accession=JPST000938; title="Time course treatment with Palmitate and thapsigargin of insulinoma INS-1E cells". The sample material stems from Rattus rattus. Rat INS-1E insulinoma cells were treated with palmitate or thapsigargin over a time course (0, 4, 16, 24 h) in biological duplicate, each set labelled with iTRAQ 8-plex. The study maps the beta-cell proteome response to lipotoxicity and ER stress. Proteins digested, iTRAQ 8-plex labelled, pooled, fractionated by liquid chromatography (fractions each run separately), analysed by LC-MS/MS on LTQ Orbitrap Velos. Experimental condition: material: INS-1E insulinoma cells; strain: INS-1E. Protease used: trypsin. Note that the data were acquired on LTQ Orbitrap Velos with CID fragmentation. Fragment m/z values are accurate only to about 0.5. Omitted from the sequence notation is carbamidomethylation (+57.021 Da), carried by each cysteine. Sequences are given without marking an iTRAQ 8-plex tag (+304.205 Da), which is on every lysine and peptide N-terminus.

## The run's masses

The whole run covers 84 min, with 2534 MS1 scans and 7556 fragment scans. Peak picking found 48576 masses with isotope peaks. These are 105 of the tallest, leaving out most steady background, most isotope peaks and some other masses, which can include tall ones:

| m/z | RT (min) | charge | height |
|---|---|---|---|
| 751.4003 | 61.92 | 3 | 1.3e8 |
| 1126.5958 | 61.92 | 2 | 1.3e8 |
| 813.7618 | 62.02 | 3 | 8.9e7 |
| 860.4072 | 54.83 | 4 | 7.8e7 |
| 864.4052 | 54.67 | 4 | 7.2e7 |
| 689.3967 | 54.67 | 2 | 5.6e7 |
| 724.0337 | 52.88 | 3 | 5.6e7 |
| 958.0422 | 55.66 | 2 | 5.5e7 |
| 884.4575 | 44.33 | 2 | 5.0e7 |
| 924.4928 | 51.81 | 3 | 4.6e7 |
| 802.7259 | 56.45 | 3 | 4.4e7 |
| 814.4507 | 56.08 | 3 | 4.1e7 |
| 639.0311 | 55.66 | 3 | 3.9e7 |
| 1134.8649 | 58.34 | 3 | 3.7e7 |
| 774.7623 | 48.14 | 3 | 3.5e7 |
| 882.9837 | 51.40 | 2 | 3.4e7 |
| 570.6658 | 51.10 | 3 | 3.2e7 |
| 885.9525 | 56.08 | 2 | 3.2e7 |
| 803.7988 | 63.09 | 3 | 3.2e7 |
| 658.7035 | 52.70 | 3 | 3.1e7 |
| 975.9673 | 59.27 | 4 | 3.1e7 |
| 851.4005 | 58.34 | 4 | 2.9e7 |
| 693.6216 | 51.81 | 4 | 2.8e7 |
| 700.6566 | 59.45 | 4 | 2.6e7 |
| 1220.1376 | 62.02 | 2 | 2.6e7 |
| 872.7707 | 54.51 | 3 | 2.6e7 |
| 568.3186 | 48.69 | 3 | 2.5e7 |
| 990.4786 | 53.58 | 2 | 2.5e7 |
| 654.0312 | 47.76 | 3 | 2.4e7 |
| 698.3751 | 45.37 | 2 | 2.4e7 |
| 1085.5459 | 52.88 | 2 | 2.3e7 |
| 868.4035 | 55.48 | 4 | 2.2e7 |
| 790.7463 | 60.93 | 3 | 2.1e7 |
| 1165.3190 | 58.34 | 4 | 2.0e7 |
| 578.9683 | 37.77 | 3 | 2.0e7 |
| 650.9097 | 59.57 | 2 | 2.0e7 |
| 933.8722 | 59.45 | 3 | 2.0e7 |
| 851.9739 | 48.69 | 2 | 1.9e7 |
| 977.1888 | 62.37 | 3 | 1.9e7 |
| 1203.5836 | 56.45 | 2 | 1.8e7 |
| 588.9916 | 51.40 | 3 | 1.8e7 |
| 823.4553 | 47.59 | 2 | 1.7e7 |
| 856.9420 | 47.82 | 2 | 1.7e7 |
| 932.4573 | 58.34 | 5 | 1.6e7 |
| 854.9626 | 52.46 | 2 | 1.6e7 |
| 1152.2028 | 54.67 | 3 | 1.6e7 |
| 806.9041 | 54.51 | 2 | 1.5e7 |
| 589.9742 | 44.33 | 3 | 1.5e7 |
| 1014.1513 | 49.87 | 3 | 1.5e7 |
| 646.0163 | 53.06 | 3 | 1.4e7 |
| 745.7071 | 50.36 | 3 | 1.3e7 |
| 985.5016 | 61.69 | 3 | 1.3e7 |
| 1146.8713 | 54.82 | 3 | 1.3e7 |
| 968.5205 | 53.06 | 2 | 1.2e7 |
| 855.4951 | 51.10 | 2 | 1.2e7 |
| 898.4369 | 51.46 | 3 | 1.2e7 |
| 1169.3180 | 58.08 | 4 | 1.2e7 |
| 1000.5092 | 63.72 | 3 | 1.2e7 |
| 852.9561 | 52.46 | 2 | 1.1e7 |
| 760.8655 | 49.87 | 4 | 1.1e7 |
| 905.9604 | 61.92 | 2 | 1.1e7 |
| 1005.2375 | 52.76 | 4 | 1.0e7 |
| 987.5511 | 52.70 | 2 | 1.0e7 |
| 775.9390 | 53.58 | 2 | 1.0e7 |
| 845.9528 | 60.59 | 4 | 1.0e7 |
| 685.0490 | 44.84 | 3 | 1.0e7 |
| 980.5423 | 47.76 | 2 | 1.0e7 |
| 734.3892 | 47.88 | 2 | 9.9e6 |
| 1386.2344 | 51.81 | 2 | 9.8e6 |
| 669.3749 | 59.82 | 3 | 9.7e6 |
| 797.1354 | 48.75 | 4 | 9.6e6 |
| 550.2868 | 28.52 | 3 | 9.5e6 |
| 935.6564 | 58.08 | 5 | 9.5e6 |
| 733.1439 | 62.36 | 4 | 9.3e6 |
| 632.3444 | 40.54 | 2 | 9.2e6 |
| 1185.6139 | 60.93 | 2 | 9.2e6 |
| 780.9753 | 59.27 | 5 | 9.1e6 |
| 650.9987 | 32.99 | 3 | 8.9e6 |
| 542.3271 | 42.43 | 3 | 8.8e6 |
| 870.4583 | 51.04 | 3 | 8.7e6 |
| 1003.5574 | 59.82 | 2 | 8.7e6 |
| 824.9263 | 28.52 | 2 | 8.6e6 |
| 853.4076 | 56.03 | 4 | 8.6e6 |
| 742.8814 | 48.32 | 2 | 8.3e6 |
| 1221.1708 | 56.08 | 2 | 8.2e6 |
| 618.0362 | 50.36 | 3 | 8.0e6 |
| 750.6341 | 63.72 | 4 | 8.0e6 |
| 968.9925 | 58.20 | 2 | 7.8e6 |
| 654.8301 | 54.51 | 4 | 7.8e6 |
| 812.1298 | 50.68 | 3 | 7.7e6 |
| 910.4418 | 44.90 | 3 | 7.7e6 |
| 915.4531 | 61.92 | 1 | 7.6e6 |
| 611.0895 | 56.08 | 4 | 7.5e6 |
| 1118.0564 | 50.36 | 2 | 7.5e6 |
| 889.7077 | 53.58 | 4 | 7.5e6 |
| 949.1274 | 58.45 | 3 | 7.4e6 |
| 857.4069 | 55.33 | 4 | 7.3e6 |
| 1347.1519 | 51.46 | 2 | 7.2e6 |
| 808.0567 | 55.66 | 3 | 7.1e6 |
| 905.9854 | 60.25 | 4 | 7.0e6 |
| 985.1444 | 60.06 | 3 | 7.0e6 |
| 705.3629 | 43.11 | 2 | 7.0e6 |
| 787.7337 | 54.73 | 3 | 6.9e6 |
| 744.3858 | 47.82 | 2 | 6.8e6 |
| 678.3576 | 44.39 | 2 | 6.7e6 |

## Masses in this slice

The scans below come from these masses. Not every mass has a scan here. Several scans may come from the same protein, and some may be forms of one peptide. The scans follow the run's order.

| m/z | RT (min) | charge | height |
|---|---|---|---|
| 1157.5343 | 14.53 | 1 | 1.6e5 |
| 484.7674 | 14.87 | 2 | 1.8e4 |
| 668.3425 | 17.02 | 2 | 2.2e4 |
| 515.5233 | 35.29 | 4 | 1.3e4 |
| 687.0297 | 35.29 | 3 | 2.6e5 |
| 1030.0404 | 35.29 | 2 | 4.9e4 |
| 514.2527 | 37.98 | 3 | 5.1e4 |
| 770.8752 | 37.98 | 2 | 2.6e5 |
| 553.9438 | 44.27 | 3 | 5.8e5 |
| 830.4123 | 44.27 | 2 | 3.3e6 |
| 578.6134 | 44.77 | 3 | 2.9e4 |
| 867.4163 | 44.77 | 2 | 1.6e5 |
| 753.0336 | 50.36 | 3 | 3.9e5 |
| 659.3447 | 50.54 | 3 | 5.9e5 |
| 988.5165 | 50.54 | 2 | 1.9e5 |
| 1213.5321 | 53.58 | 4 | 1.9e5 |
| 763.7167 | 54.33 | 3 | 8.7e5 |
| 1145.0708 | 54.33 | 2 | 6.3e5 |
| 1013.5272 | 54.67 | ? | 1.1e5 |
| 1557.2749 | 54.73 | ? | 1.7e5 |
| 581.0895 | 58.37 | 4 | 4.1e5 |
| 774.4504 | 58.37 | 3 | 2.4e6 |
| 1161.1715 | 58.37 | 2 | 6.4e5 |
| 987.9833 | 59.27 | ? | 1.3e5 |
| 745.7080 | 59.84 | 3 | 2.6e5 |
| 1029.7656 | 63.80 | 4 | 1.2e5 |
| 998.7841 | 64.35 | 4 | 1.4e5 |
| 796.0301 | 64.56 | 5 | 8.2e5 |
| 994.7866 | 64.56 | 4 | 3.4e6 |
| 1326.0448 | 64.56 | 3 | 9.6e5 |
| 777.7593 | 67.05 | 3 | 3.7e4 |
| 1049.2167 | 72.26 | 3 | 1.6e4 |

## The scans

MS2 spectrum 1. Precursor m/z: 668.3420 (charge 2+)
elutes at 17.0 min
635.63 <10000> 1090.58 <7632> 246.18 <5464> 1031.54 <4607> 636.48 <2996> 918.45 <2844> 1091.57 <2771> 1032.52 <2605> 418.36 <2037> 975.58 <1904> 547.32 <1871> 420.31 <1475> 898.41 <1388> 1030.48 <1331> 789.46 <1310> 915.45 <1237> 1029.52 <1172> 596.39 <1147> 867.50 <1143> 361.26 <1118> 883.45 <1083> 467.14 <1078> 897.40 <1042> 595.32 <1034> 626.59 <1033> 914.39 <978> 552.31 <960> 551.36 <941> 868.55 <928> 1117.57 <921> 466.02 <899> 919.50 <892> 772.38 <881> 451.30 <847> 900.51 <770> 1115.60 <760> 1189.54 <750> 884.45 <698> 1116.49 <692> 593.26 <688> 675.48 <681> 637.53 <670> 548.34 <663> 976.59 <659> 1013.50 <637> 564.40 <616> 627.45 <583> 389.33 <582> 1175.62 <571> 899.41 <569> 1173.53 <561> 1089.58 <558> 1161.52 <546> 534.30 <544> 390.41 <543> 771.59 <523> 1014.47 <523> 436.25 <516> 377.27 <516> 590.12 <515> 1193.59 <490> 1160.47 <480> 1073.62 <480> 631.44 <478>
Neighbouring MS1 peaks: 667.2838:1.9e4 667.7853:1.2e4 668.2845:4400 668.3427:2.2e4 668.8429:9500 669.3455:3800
Peak annotations: 246.18 = y2; 361.26 = y3; 789.46 = y7; 918.45 = y8; 418.36 = b1; 547.32 = b2; 675.48 = b3; 975.58 = b6; 1090.58 = b7; 1161.52 = b8; 772.38 = y7-NH3; 900.51 = y8-H2O; 1073.62 = b7-NH3; 548.34 = b2 iso1; 919.50 = y8 iso1; 976.59 = b6 iso1; 1091.57 = b7 iso1
Best hit: LEQANDDAR (prob. 99%)
From: Trafficking protein particle complex subunit 5 (Trappc5, B0BNE3, Rattus norvegicus)

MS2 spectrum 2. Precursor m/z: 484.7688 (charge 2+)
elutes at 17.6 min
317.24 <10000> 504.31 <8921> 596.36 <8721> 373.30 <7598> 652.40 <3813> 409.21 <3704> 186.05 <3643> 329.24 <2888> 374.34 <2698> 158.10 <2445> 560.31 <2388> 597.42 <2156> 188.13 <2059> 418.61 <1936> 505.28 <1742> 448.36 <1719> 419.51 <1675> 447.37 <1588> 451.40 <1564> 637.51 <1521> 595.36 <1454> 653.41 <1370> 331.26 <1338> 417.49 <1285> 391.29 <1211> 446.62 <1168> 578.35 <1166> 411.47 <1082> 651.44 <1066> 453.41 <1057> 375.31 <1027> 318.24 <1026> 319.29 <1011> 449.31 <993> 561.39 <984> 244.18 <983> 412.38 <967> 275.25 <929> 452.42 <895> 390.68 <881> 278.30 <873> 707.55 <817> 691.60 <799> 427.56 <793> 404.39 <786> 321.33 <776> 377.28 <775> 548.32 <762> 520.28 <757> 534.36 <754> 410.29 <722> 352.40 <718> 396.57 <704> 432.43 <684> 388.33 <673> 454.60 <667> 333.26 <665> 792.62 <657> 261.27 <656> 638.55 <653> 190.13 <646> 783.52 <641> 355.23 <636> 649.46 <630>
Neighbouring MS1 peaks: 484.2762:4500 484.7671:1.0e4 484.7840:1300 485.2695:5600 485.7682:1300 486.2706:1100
Peak annotations: nothing assigned
Best hit: none found

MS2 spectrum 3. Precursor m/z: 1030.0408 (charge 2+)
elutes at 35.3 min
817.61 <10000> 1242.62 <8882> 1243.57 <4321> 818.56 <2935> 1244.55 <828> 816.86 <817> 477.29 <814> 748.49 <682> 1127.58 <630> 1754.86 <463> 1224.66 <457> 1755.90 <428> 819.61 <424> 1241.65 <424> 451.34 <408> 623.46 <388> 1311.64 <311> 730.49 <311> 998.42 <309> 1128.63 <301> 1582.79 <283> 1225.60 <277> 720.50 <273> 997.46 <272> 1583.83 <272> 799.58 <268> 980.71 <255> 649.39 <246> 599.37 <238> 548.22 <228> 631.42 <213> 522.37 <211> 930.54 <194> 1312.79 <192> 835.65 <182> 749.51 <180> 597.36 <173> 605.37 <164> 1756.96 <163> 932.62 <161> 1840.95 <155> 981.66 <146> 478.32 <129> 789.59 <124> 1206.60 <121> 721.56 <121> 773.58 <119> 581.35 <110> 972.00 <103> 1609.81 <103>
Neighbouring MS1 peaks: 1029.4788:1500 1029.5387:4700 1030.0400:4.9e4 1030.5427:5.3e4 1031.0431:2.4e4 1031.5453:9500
Peak annotations: 451.34 = y1; 522.37 = y2; 623.46 = y3; 720.50 = y4; 817.61 = y5; 932.62 = y6; 1582.79 = y12; 477.29 = b2; 548.22 = b3; 649.39 = b4; 748.49 = b5; 998.42 = b7; 1127.58 = b8; 1242.62 = b9; 799.58 = y5-H2O; 631.42 = b4-H2O; 730.49 = b5-H2O; 478.32 = b2 iso1; 721.56 = y4 iso1; 749.51 = b5 iso1; 818.56 = y5 iso1; 1128.63 = b8 iso1; 1243.57 = b9 iso1; 1583.83 = y12 iso1
Best hit: GDATVSYEDPPTAK (prob. 99%)
From: EWS RNA-binding protein 1 (Ewsr1, A0A140UHY3, Rattus norvegicus)

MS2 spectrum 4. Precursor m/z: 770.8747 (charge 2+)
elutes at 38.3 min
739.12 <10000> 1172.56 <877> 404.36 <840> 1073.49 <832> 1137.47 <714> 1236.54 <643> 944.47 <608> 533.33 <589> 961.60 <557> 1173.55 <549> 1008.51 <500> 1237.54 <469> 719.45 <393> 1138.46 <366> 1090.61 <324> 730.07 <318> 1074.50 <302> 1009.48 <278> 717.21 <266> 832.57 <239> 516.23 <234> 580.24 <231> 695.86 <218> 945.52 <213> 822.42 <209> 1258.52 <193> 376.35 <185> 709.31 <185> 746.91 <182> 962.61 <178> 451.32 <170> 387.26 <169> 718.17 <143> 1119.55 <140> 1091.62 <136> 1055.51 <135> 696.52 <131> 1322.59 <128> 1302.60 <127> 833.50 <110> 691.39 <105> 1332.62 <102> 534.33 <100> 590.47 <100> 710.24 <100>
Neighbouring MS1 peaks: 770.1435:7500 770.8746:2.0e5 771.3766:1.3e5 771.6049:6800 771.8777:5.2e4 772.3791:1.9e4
Peak annotations: 580.24 = y4; 822.42 = y6; 1008.51 = y8; 1137.47 = y9; 404.36 = b1; 533.33 = b2; 719.45 = b4; 832.57 = b5; 961.60 = b6; 1090.61 = b7; 1073.49 = b7-NH3; 376.35 = a1; 534.33 = b2 iso1; 833.50 = b5 iso1; 962.61 = b6 iso1; 1009.48 = y8 iso1; 1074.50 = b7-NH3 iso1; 1091.62 = b7 iso1; 1138.46 = y9 iso1
Best hit: VEGELEEM[Oxidation]ER (prob. 99%)
From: Myosin-10 (Myh10, Q9JLT0, Rattus norvegicus)

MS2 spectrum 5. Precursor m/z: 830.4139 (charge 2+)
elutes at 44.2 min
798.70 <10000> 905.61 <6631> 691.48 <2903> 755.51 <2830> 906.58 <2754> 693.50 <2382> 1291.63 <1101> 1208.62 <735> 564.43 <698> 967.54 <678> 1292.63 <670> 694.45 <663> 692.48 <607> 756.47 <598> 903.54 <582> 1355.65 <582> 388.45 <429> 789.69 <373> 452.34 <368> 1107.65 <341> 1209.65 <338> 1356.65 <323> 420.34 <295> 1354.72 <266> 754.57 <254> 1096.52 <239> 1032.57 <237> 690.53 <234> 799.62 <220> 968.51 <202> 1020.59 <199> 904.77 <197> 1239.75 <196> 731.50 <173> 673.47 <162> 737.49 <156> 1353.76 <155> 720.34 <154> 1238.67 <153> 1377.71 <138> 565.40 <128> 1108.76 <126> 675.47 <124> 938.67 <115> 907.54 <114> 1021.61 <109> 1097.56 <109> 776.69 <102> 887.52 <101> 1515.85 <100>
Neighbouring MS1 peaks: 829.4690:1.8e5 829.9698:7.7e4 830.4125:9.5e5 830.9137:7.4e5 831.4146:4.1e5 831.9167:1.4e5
Peak annotations: 564.43 = y4; 693.50 = y5; 905.61 = y7; 1107.65 = y9; 1208.62 = y10; 452.34 = b1; 755.51 = b4; 967.54 = b6; 1096.52 = b7; 675.47 = y5-H2O; 887.52 = y7-H2O; 1354.72 = b9-H2O; 1355.65 = b9-NH3; 565.40 = y4 iso1; 694.45 = y5 iso1; 756.47 = b4 iso1; 906.58 = y7 iso1; 968.51 = b6 iso1; 1097.56 = b7 iso1; 1108.76 = y9 iso1; 1209.65 = y10 iso1; 1356.65 = b9-NH3 iso1
Best hit: M[Oxidation]TSDPDEYLLR (prob. 99%)
From: Zinc finger CCCH-type antiviral protein 1 (Zc3hav1, Q8K3Y6, Rattus norvegicus)

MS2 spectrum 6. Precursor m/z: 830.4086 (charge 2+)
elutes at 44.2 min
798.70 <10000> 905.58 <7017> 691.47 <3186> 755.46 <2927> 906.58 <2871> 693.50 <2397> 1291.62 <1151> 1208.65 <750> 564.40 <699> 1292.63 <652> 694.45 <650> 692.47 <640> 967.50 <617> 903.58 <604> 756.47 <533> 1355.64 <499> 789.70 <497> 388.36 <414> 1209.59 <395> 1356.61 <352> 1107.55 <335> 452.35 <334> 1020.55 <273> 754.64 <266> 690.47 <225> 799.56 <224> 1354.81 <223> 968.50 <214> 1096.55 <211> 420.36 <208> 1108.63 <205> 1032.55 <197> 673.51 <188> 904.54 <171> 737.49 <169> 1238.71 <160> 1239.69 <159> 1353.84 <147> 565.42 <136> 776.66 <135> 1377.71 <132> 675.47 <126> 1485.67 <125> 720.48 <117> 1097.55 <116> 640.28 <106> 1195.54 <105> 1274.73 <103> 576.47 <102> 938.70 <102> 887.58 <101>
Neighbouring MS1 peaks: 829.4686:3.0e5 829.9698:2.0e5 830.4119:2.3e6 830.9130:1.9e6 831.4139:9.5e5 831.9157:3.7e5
Same precursor as scan 5 and at about the same time. Recurring here: scan 5's b4, b6, b7, y4, y5, y7, y9 and y10.
Peak annotations: 564.40 = y4; 693.50 = y5; 905.58 = y7; 1020.55 = y8; 1107.55 = y9; 1208.65 = y10; 452.35 = b1; 755.46 = b4; 967.50 = b6; 1096.55 = b7; 675.47 = y5-H2O; 1354.81 = b9-H2O; 1355.64 = b9-NH3; 565.42 = y4 iso1; 694.45 = y5 iso1; 756.47 = b4 iso1; 906.58 = y7 iso1; 968.50 = b6 iso1; 1097.55 = b7 iso1; 1108.63 = y9 iso1; 1209.59 = y10 iso1; 1356.61 = b9-NH3 iso1
Best hit: M[Oxidation]TSDPDEYLLR (prob. 99%)
From: Zinc finger CCCH-type antiviral protein 1 (Zc3hav1, Q8K3Y6, Rattus norvegicus)

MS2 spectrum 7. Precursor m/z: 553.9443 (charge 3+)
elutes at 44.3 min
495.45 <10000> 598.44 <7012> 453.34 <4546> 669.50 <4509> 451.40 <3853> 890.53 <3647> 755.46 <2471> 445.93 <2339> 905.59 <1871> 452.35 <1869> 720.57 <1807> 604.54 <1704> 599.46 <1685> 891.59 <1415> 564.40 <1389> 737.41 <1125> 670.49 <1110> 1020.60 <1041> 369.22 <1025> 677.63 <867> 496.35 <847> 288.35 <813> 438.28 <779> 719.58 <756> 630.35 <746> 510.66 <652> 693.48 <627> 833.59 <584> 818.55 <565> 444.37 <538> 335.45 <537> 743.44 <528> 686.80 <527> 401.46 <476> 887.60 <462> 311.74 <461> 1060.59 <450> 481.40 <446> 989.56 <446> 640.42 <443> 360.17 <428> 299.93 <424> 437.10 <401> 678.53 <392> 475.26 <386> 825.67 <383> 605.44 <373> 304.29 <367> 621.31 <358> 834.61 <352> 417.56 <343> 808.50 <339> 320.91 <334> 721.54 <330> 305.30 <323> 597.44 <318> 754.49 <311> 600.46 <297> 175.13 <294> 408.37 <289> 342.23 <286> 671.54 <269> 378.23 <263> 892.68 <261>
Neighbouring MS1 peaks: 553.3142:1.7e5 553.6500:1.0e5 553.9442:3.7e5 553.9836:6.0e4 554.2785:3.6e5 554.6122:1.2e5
The same neutral mass as scan 5, in a different charge state and at about the same time. Shared peaks include that scan's b4, y4, y5 and y7.
Peak annotations: 175.13 = y1; 288.35 = y2; 401.46 = y3; 564.40 = y4; 693.48 = y5; 808.50 = y6; 905.59 = y7; 453.34 = y7++; 1020.60 = y8; 640.42 = b3; 755.46 = b4; 630.35 = b8++; 743.44 = b10++; 887.60 = y7-H2O; 737.41 = b4-H2O
Best hit: M[Oxidation]TSDPDEYLLR (prob. 99%)
From: Zinc finger CCCH-type antiviral protein 1 (Zc3hav1, Q8K3Y6, Rattus norvegicus)

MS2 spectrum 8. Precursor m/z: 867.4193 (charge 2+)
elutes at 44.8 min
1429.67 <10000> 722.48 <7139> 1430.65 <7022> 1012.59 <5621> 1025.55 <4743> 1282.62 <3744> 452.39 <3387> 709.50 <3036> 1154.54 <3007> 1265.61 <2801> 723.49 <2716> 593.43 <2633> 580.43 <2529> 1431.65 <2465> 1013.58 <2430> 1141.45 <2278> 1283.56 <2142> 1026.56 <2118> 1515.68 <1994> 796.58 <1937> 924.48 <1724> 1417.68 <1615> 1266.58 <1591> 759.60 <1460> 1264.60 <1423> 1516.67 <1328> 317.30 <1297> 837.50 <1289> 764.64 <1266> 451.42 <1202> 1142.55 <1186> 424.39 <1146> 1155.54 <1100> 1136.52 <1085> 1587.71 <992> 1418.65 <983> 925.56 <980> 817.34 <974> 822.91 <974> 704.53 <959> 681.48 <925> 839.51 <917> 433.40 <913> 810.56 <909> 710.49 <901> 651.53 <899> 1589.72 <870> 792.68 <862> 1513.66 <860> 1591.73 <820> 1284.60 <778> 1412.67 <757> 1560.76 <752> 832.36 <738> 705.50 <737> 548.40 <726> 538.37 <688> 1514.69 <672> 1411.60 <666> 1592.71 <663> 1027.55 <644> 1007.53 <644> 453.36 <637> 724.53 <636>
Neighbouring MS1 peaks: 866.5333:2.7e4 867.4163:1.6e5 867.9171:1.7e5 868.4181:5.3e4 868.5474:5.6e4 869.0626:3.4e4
Peak annotations: 317.30 = y3; 593.43 = y5; 722.48 = y6; 837.50 = y7; 924.48 = y8; 1025.55 = y9; 1154.54 = y10; 1282.62 = y11; 452.39 = b1; 580.43 = b2; 709.50 = b3; 810.56 = b4; 1012.59 = b6; 1417.68 = b9; 1007.53 = y9-H2O; 1136.52 = y10-H2O; 1264.60 = y11-H2O; 1265.61 = y11-NH3; 424.39 = a1; 681.48 = a3; 453.36 = b1 iso1; 710.49 = b3 iso1; 723.49 = y6 iso1; 925.56 = y8 iso1; 1013.58 = b6 iso1; 1026.56 = y9 iso1; 1155.54 = y10 iso1; 1266.58 = y11-NH3 iso1; 1283.56 = y11 iso1; 1418.65 = b9 iso1
Best hit: FQETSDEFEAAR (prob. 99%)
From: Structural maintenance of chromosomes protein 1A (Smc1a, Q9Z1M9, Rattus norvegicus)

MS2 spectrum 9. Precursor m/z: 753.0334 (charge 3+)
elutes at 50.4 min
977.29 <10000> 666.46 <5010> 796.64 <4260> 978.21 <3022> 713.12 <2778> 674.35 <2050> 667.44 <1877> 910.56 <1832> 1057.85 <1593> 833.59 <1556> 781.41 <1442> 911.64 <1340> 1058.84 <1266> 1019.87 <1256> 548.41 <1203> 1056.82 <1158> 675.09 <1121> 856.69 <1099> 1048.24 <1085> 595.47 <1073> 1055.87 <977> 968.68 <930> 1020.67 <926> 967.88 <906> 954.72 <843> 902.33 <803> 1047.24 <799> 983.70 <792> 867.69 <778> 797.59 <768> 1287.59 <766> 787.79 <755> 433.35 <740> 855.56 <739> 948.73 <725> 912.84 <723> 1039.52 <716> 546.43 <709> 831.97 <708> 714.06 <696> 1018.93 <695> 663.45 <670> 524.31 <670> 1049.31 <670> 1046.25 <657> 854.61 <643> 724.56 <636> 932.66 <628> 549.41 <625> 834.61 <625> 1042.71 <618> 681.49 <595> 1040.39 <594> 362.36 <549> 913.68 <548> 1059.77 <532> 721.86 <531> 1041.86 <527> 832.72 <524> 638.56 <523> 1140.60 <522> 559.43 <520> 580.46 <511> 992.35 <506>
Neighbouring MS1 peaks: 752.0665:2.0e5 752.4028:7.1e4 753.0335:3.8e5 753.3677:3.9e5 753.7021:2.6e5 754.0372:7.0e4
Peak annotations: nothing assigned
Best hit: unassigned

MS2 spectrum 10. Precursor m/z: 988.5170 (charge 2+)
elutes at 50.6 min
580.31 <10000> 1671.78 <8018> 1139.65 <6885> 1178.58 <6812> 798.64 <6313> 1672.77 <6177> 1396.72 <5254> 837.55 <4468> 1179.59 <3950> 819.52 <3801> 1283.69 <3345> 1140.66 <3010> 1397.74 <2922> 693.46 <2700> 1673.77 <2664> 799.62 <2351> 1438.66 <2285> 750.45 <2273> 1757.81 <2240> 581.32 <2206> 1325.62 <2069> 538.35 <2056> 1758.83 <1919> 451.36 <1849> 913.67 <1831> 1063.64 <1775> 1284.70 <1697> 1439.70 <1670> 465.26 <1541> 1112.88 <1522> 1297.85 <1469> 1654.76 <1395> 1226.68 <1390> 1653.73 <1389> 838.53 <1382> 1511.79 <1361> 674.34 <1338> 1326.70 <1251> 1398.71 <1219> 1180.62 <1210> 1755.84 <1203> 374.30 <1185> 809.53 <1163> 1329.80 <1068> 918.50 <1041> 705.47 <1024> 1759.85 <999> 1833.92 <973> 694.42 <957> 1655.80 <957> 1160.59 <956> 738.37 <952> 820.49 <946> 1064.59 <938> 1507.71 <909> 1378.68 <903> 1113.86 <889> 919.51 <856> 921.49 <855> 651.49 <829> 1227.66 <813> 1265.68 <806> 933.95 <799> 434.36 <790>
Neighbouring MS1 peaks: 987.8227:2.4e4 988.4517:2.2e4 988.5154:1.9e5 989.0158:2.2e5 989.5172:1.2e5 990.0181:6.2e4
Peak annotations: 451.36 = y1; 538.35 = y2; 651.49 = y3; 798.64 = y4; 913.67 = y5; 1139.65 = y7; 1226.68 = y8; 1283.69 = y9; 1396.72 = y10; 1511.79 = y11; 465.26 = b1; 580.31 = b2; 693.46 = b3; 750.45 = b4; 837.55 = b5; 1063.64 = b7; 1178.58 = b8; 1325.62 = b9; 1438.66 = b10; 434.36 = y1-NH3; 1265.68 = y9-H2O; 819.52 = b5-H2O; 1160.59 = b8-H2O; 1507.71 = b11-H2O; 809.53 = a5; 581.32 = b2 iso1; 694.42 = b3 iso1; 799.62 = y4 iso1; 820.49 = b5-H2O iso1; 838.53 = b5 iso1; 1064.59 = b7 iso1; 1140.66 = y7 iso1; 1179.59 = b8 iso1; 1227.66 = y8 iso1; 1284.70 = y9 iso1; 1326.70 = b9 iso1; 1397.74 = y10 iso1; 1439.70 = b10 iso1
Best hit: CDLGSPEDFLSK (prob. 99%)
From: ATP-dependent RNA helicase DHX29 (Dhx29, D3ZHW0, Rattus norvegicus)

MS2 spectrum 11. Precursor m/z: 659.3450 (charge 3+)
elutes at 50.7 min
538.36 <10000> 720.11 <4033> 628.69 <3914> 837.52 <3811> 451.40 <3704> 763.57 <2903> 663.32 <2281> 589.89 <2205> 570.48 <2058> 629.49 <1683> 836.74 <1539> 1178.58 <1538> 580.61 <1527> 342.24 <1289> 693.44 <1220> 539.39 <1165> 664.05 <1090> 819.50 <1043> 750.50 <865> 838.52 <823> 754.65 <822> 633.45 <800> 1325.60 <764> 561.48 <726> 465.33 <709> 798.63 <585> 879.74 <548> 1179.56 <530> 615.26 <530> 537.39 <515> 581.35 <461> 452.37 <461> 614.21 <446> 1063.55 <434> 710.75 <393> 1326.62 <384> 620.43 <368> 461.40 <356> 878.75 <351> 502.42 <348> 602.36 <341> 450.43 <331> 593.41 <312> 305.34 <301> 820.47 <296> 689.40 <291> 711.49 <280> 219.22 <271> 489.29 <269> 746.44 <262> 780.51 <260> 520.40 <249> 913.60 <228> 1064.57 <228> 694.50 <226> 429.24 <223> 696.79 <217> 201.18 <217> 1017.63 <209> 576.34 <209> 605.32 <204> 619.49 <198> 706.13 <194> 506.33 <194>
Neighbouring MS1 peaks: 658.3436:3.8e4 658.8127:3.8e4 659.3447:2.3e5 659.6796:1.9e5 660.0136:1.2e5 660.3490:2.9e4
The same neutral mass as scan 10, at another charge and at about the same time. Recurring here: that scan's b5, b7, b8, b9, y1, y2, y4 and y5.
Peak annotations: 451.40 = y1; 538.36 = y2; 798.63 = y4; 913.60 = y5; 570.48 = y7++; 465.33 = b1; 693.44 = b3; 750.50 = b4; 837.52 = b5; 1063.55 = b7; 1178.58 = b8; 589.89 = b8++; 1325.60 = b9; 663.32 = b9++; 720.11 = b10++; 763.57 = b11++; 520.40 = y2-H2O; 780.51 = y4-H2O; 561.48 = y7-H2O++; 819.50 = b5-H2O; 754.65 = b11-H2O++; 452.37 = y1 iso1; 539.39 = y2 iso1; 694.50 = b3 iso1; 820.47 = b5-H2O iso1; 838.52 = b5 iso1; 1064.57 = b7 iso1; 1179.56 = b8 iso1; 1326.62 = b9 iso1
Best hit: CDLGSPEDFLSK (prob. 99%)
From: ATP-dependent RNA helicase DHX29 (Dhx29, D3ZHW0, Rattus norvegicus)

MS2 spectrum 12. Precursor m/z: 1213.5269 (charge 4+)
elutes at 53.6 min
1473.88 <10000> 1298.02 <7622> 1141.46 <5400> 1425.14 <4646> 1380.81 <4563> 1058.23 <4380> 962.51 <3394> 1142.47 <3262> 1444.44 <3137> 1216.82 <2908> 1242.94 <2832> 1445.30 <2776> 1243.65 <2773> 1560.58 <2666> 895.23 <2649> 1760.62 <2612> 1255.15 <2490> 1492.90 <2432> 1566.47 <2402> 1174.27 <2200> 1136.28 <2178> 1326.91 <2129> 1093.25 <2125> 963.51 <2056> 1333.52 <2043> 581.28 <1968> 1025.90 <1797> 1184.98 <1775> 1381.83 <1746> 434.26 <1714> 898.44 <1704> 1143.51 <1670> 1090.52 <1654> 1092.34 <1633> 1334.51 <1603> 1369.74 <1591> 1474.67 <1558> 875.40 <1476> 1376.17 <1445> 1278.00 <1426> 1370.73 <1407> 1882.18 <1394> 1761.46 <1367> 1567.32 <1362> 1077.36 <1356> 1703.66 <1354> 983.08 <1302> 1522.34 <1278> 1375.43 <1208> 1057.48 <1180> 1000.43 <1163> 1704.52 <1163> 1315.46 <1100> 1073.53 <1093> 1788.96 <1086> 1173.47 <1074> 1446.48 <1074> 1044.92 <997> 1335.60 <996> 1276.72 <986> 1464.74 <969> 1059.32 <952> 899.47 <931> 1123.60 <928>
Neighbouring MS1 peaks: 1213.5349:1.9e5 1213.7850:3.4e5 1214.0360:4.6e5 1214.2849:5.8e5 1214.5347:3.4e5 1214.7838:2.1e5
Peak annotations: 434.26 = y4; 581.28 = y5; 875.40 = y7; 962.51 = y8; 1090.52 = y9; 1333.52 = y11; 983.08 = y17++; 1369.74 = y23++; 1788.96 = b13; 895.23 = b13++; 1057.48 = b16++; 1242.94 = b19++; 1444.44 = b22++; 1315.46 = y11-H2O; 1703.66 = y14-H2O or b27++; 963.51 = y8 iso1; 1334.51 = y11 iso1
Best hit: AREGVM[Oxidation]EFLLANHPLDCPICDQGGECDLQDQSM[Dioxidation]MFGSDR (prob. 20%); else AREGVM[Oxidation]EFLLANHPLDCPICDQGGECDLQDQSMM[Dioxidation]FGSDR (prob. 20%)
The peaks do not settle the modification site.
From: NADH-ubiquinone oxidoreductase 75 kDa subunit, mitochondrial (Ndufs1, Q66HF1, Rattus norvegicus), if the peptide is right

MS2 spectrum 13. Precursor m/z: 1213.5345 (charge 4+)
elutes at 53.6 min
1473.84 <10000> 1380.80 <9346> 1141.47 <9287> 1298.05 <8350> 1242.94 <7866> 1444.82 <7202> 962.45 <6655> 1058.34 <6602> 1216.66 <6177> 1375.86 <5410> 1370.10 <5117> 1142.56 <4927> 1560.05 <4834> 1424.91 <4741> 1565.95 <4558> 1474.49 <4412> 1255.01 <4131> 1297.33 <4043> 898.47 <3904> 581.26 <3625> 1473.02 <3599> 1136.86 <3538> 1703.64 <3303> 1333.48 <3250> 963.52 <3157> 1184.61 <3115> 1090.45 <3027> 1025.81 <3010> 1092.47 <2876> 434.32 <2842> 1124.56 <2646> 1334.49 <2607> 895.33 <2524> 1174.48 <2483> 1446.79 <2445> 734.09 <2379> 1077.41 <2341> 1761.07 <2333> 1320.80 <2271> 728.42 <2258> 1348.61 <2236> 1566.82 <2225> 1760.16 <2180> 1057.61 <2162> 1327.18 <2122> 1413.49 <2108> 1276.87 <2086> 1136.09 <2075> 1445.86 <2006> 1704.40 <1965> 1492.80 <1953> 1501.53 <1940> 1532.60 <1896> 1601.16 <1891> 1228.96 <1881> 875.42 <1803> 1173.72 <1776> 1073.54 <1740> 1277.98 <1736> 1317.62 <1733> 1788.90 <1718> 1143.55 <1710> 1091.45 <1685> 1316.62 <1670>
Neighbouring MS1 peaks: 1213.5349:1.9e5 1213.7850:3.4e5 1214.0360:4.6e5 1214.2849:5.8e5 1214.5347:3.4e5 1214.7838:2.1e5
Peak annotations: 434.32 = y4; 581.26 = y5; 875.42 = y7; 962.45 = y8; 1090.45 = y9; 1333.48 = y11; 1446.79 = y12; 1184.61 = y20++; 734.09 = b10++; 1788.90 = b13; 895.33 = b13++; 1057.61 = b16++; 1242.94 = b19++; 1473.02 = b23++; 1501.53 = b24++; 1565.95 = b25++; 1703.64 = b27++; 1136.09 = b27+++; 1760.16 = b28++; 1173.72 = b28+++; 1216.66 = b29+++; 1255.01 = b30+++; 1560.05 = b38+++; 1073.54 = y9-NH3; 1316.62 = y11-NH3; 963.52 = y8 iso1; 1091.45 = y9 iso1; 1317.62 = y11-NH3 iso1; 1334.49 = y11 iso1
Best hit: AREGVM[Oxidation]EFLLANHPLDCPICDQGGECDLQDQSMM[Dioxidation]FGSDR (prob. 45%); else AREGVM[Oxidation]EFLLANHPLDCPICDQGGECDLQDQSM[Dioxidation]MFGSDR (prob. 40%)
The peaks do not settle the modification site.
From: NADH-ubiquinone oxidoreductase 75 kDa subunit, mitochondrial (Ndufs1, Q66HF1, Rattus norvegicus)

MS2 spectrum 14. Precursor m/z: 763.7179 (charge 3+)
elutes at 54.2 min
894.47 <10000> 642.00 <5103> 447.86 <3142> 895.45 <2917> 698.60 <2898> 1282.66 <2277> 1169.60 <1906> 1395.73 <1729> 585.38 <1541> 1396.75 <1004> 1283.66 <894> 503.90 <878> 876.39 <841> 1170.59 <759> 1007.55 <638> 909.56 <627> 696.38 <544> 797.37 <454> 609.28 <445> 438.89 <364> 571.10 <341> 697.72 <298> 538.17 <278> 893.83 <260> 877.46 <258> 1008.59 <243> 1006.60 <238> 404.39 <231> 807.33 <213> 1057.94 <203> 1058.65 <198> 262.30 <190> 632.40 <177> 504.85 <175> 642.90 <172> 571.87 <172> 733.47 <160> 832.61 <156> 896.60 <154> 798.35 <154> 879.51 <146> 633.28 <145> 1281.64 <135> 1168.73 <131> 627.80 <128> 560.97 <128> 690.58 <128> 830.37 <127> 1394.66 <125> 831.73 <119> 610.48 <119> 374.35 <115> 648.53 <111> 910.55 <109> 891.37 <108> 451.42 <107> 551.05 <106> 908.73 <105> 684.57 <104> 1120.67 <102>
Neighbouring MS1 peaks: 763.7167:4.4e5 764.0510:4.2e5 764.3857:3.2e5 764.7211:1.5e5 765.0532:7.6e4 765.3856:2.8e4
Peak annotations: 538.17 = y4; 609.28 = y5; 696.38 = y6; 894.47 = y8; 447.86 = y8++; 1007.55 = y9; 404.39 = b1; 909.56 = b5; 1006.60 = b6; 503.90 = b6++; 1169.60 = b7; 585.38 = b7++; 1282.66 = b8; 642.00 = b8++; 1395.73 = b9; 698.60 = b9++; 1057.94 = b16++; 438.89 = y8-H2O++; 876.39 = b13++ or y8-H2O; 610.48 = y5 iso1; 895.45 = y8 iso1; 910.55 = b5 iso1; 1008.59 = y9 iso1; 1170.59 = b7 iso1; 1396.75 = b9 iso1
Best hit: VFQDDPYLIPTSAM[Oxidation]ESR (prob. 99%)
From: Small ribosomal subunit protein mS39 (Ptcd3, A0A8I6ANU2, Rattus norvegicus)

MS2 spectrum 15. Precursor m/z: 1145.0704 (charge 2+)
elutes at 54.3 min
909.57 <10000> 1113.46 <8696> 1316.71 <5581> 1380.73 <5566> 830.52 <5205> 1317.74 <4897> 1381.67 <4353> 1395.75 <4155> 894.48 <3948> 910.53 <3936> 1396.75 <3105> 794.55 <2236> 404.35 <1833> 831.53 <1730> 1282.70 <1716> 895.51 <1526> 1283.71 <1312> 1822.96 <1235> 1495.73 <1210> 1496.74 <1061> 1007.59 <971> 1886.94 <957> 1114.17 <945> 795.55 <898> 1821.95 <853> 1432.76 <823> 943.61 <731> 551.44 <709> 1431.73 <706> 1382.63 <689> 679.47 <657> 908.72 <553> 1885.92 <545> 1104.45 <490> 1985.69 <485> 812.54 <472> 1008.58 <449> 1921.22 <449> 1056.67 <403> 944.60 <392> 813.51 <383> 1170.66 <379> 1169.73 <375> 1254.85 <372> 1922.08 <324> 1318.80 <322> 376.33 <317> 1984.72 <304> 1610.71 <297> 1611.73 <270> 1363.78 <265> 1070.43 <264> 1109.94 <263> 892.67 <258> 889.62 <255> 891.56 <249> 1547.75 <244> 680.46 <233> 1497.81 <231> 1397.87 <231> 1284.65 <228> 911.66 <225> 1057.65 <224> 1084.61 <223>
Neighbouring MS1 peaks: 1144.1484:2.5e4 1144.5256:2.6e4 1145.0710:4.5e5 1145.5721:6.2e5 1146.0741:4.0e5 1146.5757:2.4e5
Same neutral mass as scan 14, at another charge and at about the same time. Recurring here: that scan's b1, b5, b7, b8, b9, y8 and y9.
Peak annotations: 894.48 = y8; 1007.59 = y9; 1283.71 = y11; 1380.73 = y12; 1495.73 = y13; 1610.71 = y14; 1885.92 = y16; 943.61 = y16++; 404.35 = b1; 551.44 = b2; 679.47 = b3; 794.55 = b4; 909.57 = b5; 1169.73 = b7; 1282.70 = b8; 1395.75 = b9; 1363.78 = y12-NH3; 891.56 = b5-H2O; 376.33 = a1; 680.46 = b3 iso1; 795.55 = b4 iso1; 895.51 = y8 iso1; 910.53 = b5 iso1; 1008.58 = y9 iso1; 1284.65 = y11 iso1; 1381.67 = y12 iso1; 1396.75 = b9 iso1; 1496.74 = y13 iso1; 1611.73 = y14 iso1
Best hit: VFQDDPYLIPTSAM[Oxidation]ESR (prob. 55%); else VFQDDPYLIP[Oxidation]TSAMESR (prob. 40%)
The peaks do not settle the modification site.
From: Small ribosomal subunit protein mS39 (Ptcd3, A0A8I6ANU2, Rattus norvegicus)

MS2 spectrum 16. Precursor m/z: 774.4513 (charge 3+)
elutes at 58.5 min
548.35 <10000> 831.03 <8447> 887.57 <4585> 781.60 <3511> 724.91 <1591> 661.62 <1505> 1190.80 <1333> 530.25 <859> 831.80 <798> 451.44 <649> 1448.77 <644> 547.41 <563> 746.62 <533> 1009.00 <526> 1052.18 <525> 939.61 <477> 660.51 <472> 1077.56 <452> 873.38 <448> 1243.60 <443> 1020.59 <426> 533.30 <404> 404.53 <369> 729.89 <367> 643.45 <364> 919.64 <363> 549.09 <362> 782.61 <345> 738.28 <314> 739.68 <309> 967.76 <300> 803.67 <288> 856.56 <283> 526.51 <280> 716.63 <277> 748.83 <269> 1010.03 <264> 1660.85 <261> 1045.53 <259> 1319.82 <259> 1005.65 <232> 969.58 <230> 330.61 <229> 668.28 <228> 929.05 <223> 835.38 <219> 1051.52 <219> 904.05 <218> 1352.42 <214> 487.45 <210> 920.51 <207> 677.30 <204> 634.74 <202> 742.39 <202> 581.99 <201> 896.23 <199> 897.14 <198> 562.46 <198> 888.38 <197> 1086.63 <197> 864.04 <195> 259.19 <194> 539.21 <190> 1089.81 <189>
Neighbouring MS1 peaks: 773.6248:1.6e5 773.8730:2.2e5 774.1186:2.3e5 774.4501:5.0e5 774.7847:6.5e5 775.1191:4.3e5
Peak annotations: 451.44 = y1; 548.35 = y2; 661.62 = y3; 533.30 = b2; 919.64 = b6; 1020.59 = b7; 1077.56 = b8; 1190.80 = b9; 1319.82 = b10; 660.51 = b10++; 1448.77 = b11; 724.91 = b11++; 781.60 = b12++; 1660.85 = b13; 831.03 = b13++; 887.57 = b14++; 856.56 = y5-NH3; 530.25 = b8-H2O++ or y2-H2O; 920.51 = b6 iso1
Best hit: VEGTDITGIEEIVIPK (prob. 99%)
From: Small ribosomal subunit protein mS39 (Ptcd3, A0A8I6ANU2, Rattus norvegicus)

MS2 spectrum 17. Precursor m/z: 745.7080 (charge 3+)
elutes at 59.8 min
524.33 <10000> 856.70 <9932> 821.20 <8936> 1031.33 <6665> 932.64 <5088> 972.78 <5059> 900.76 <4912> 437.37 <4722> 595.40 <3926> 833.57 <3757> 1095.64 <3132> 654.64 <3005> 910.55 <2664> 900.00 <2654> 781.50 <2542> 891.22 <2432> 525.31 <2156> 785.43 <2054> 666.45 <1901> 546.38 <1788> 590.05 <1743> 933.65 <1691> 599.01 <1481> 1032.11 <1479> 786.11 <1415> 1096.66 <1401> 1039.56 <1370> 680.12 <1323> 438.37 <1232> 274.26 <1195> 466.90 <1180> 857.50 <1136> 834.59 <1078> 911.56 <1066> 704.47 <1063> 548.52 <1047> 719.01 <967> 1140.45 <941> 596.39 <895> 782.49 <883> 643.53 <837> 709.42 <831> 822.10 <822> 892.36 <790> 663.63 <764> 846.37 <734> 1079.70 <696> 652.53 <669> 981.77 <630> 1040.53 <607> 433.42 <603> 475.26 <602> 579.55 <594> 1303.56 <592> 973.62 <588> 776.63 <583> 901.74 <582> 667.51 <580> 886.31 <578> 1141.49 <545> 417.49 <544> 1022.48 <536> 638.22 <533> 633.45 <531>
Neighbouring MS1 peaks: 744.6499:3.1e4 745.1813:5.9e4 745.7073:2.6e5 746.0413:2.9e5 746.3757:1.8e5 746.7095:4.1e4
Peak annotations: 274.26 = y2; 437.37 = y3; 524.33 = y4; 595.40 = y5; 666.45 = y6; 781.50 = y7; 910.55 = y8; 1039.56 = y9; 1303.56 = y11; 652.53 = y11++; 433.42 = b2; 546.38 = b3; 633.45 = b4; 704.47 = b5; 833.57 = b6; 932.64 = b7; 466.90 = b7++; 1095.64 = b8; 548.52 = b8++; 599.01 = b9++; 663.63 = b10++; 785.43 = b12++; 821.20 = b13++; 856.70 = b14++; 900.00 = b15++; 981.77 = b16++; 1031.33 = b17++; 643.53 = y11-H2O++; 590.05 = b9-H2O++; 654.64 = b10-H2O++; 719.01 = b11-H2O++; 776.63 = b12-H2O++; 891.22 = b15-H2O++; 972.78 = b16-H2O++; 438.37 = y3 iso1; 525.31 = y4 iso1; 596.39 = y5 iso1; 667.51 = y6 iso1; 782.49 = y7 iso1; 834.59 = b6 iso1; 911.56 = y8 iso1; 933.65 = b7 iso1; 1040.53 = y9 iso1; 1096.66 = b8 iso1
Best hit: GAISAEVYTEEDAASYVR (prob. 99%)
From: cAMP-dependent protein kinase type I-alpha regulatory subunit (Prkar1a, P09456, Rattus norvegicus)

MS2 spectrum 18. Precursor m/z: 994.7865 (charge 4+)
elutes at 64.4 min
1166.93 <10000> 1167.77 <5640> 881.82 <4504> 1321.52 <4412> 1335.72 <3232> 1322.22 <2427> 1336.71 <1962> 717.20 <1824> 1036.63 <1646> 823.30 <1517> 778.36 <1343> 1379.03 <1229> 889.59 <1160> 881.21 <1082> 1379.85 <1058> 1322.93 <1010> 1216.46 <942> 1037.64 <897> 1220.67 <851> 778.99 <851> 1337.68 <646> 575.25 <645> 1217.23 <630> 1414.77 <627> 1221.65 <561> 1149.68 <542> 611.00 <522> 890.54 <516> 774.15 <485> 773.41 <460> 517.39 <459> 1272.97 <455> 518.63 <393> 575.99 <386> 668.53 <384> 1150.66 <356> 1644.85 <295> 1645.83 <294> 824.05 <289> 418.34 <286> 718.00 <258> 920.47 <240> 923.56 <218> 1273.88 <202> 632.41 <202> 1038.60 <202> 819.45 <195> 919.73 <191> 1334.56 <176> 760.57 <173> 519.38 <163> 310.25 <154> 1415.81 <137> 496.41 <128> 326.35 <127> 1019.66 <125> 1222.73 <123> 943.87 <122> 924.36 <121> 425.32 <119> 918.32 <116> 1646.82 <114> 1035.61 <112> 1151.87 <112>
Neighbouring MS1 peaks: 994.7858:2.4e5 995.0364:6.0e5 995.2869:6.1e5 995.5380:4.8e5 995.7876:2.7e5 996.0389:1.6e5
Peak annotations: 1166.93 = y17++; 778.36 = y17+++; 1216.46 = y18++; 1272.97 = y19++; 1321.52 = y20++; 881.21 = y20+++; 1379.03 = y21++; 418.34 = b1; 517.39 = b2; 632.41 = b3; 889.59 = b5; 1036.63 = b6; 1149.68 = b7; 1220.67 = b8; 1335.72 = b9; 717.20 = b10++; 1644.85 = b12; 823.30 = b12++; 890.54 = b5 iso1; 1037.64 = b6 iso1; 1150.66 = b7 iso1; 1221.65 = b8 iso1; 1336.71 = b9 iso1; 1645.83 = b12 iso1
Best hit: LVDQEFLADPLVPPQLTIKDFYM[Oxidation]TDSISR (prob. 90%)
From: NADH-ubiquinone oxidoreductase 75 kDa subunit, mitochondrial (Ndufs1, Q66HF1, Rattus norvegicus)

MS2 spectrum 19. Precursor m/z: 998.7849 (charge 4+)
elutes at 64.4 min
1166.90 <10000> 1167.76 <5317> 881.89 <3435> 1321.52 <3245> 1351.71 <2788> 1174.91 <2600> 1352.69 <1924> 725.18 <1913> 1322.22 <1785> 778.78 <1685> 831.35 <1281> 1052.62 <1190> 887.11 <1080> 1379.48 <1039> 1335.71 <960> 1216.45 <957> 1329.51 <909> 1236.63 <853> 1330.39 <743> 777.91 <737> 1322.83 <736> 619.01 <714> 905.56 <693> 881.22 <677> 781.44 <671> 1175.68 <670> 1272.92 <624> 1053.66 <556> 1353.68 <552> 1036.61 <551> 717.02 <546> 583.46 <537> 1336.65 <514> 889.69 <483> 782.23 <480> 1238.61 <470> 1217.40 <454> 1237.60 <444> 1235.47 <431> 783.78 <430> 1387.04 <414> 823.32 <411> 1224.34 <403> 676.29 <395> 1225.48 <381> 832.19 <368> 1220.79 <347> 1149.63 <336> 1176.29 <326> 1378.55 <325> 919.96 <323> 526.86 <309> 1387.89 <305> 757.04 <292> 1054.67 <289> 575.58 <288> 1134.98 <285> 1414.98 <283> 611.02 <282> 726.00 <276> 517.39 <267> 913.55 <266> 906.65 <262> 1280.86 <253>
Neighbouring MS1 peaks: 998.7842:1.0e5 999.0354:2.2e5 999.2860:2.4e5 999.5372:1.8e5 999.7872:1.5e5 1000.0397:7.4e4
Peak annotations: 1174.91 = y17++; 1224.34 = y18++; 1280.86 = y19++; 1329.51 = y20++; 517.39 = b2; 889.69 = b5; 1036.61 = b6; 1149.63 = b7; 1220.79 = b8; 1335.71 = b9; 1336.65 = b9 iso1
Best hit: LVDQEFLADPLVPPQLTIKDFYM[Dioxidation]TDSISR (prob. 35%)
From: NADH-ubiquinone oxidoreductase 75 kDa subunit, mitochondrial (Ndufs1, Q66HF1, Rattus norvegicus), if the peptide is right

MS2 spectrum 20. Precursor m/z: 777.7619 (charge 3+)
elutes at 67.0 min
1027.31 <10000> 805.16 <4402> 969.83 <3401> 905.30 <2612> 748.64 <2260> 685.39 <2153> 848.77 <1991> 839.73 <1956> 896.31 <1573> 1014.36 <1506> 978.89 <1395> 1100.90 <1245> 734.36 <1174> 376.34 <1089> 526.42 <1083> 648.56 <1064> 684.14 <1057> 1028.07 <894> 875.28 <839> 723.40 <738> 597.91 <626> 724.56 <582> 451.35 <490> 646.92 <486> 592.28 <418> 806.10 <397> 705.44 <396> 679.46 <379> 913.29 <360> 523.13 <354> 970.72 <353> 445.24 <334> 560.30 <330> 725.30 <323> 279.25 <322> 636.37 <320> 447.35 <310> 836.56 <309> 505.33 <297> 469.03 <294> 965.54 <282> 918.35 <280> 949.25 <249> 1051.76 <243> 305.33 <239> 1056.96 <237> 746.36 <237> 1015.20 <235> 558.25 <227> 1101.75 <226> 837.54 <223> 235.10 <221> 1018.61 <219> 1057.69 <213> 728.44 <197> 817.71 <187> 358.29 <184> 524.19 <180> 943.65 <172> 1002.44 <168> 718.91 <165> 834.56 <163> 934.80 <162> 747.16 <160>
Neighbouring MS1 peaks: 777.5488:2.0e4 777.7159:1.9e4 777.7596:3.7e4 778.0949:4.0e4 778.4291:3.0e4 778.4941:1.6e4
Peak annotations: 279.25 = y2; 523.13 = y4; 636.37 = y5; 723.40 = y6; 836.56 = y7; 965.54 = y8; 978.89 = y15++; 376.34 = b1; 447.35 = b2; 1051.76 = b5; 526.42 = b5++; 648.56 = b7++; 684.14 = b8++; 748.64 = b9++; 805.16 = b10++; 848.77 = b11++; 905.30 = b12++; 969.83 = b13++; 1027.31 = b14++; 1100.90 = b15++; 705.44 = y6-H2O; 839.73 = b11-H2O++; 896.31 = b12-H2O++
Best hit: AAGKDPFAELSLEDFL (prob. 99%)
From: Phosphatidylinositol binding clathrin assembly protein (Picalm, A0A0G2JTT2, Rattus norvegicus)

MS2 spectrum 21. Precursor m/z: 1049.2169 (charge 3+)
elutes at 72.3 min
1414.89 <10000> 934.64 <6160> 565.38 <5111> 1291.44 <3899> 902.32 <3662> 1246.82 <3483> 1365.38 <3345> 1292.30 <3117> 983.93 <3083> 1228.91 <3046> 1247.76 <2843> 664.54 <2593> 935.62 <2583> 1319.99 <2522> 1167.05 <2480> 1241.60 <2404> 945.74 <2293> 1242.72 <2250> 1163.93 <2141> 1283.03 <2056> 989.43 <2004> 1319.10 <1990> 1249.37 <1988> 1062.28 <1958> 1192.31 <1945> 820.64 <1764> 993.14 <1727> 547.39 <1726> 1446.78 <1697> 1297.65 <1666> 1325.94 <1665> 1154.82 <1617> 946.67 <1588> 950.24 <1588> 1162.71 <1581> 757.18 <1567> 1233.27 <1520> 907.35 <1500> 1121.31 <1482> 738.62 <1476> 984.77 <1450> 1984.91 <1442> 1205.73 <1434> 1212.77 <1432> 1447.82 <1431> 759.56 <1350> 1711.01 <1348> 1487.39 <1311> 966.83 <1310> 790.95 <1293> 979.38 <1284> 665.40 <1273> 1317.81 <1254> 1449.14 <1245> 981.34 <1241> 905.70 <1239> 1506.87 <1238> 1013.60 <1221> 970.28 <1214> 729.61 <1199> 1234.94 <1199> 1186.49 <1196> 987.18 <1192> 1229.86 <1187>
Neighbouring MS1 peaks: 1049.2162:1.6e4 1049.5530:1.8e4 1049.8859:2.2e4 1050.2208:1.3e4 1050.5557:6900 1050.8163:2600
Peak annotations: 565.38 = y5; 664.54 = y6; 820.64 = y8; 934.64 = y9; 1162.71 = y11; 1325.94 = y12; 759.56 = b4; 945.74 = b6; 1246.82 = b9; 1317.81 = b10; 1446.78 = b11; 1163.93 = b18++; 1192.31 = b19++; 1291.44 = b21++; 547.39 = y5-H2O; 1228.91 = b9-H2O; 902.32 = b14-H2O++; 983.93 = b15-H2O++; 1154.82 = b18-H2O++; 1241.60 = b20++ or y23-H2O++; 665.40 = y6 iso1; 935.62 = y9 iso1; 946.67 = b6 iso1; 1229.86 = b9-H2O iso1; 1247.76 = b9 iso1; 1447.82 = b11 iso1
Best hit: VELLGETSIAECLTYLDNGVVFVGSR (prob. 90%)
From: DNA damage-binding protein 1 (Ddb1, Q9ESW0, Rattus norvegicus)

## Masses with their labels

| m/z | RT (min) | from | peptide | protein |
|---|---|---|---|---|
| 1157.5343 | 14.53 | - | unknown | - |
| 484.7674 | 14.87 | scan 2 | unknown | - |
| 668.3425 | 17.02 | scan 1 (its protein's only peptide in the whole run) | LEQANDDAR | Trappc5 (rests on one peptide) |
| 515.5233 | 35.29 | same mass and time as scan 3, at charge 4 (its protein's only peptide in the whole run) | GDATVSYEDPPTAK | Ewsr1 (rests on one peptide) |
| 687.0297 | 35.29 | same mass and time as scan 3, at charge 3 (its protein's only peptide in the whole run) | GDATVSYEDPPTAK | Ewsr1 (rests on one peptide) |
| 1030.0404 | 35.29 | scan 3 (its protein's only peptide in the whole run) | GDATVSYEDPPTAK | Ewsr1 (rests on one peptide) |
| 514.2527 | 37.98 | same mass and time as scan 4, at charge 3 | VEGELEEM[Oxidation]ER | Myh10 |
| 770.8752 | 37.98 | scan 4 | VEGELEEM[Oxidation]ER | Myh10 |
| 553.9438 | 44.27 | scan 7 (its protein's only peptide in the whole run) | M[Oxidation]TSDPDEYLLR | Zc3hav1 (rests on one peptide) |
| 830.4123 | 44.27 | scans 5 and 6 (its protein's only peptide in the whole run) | M[Oxidation]TSDPDEYLLR | Zc3hav1 (rests on one peptide) |
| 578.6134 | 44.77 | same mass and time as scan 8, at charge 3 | FQETSDEFEAAR | Smc1a |
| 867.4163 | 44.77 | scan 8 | FQETSDEFEAAR | Smc1a |
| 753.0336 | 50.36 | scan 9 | unknown | - |
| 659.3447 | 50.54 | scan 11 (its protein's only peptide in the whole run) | CDLGSPEDFLSK | Dhx29 (rests on one peptide) |
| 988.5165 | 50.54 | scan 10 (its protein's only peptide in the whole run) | CDLGSPEDFLSK | Dhx29 (rests on one peptide) |
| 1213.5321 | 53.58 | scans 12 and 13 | AREGVM[Oxidation]EFLLANHPLDCPICDQGGECDLQDQSMM[Dioxidation]FGSDR (site uncertain) | Ndufs1 |
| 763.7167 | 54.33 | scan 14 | VFQDDPYLIPTSAM[Oxidation]ESR | Ptcd3 |
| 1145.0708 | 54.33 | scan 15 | VFQDDPYLIPTSAM[Oxidation]ESR (site uncertain) | Ptcd3 |
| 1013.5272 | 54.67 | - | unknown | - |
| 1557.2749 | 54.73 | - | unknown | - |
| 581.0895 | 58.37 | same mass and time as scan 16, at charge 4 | VEGTDITGIEEIVIPK | Ptcd3 |
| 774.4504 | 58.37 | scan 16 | VEGTDITGIEEIVIPK | Ptcd3 |
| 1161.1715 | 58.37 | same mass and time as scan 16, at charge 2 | VEGTDITGIEEIVIPK | Ptcd3 |
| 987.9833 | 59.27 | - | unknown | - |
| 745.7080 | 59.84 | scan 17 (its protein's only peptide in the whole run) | GAISAEVYTEEDAASYVR | Prkar1a (rests on one peptide) |
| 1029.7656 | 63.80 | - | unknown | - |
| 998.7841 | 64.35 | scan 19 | LVDQEFLADPLVPPQLTIKDFYM[Dioxidation]TDSISR (only a guess) | Ndufs1, if the peptide is right |
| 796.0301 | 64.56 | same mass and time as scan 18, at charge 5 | LVDQEFLADPLVPPQLTIKDFYM[Oxidation]TDSISR | Ndufs1 |
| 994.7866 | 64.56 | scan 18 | LVDQEFLADPLVPPQLTIKDFYM[Oxidation]TDSISR | Ndufs1 |
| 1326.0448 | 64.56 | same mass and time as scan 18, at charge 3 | LVDQEFLADPLVPPQLTIKDFYM[Oxidation]TDSISR | Ndufs1 |
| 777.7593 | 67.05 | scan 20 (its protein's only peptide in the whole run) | AAGKDPFAELSLEDFL | Picalm (rests on one peptide) |
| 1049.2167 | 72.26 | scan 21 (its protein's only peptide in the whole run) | VELLGETSIAECLTYLDNGVVFVGSR | Ddb1 (rests on one peptide) |

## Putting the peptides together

- Scans 13 and 18: 2 peptides of NADH-ubiquinone oxidoreductase 75 kDa subunit, mitochondrial (Ndufs1, Q66HF1, Rattus norvegicus). These scans cover residues 112-150 and 674-702 of its 727 residues. Scans 12 and 19 may belong here too.
- Scans 14, 15 and 16: 2 peptides of Small ribosomal subunit protein mS39 (Ptcd3, A0A8I6ANU2, Rattus norvegicus). These scans cover residues 71-86 and 113-129 of its 747 residues.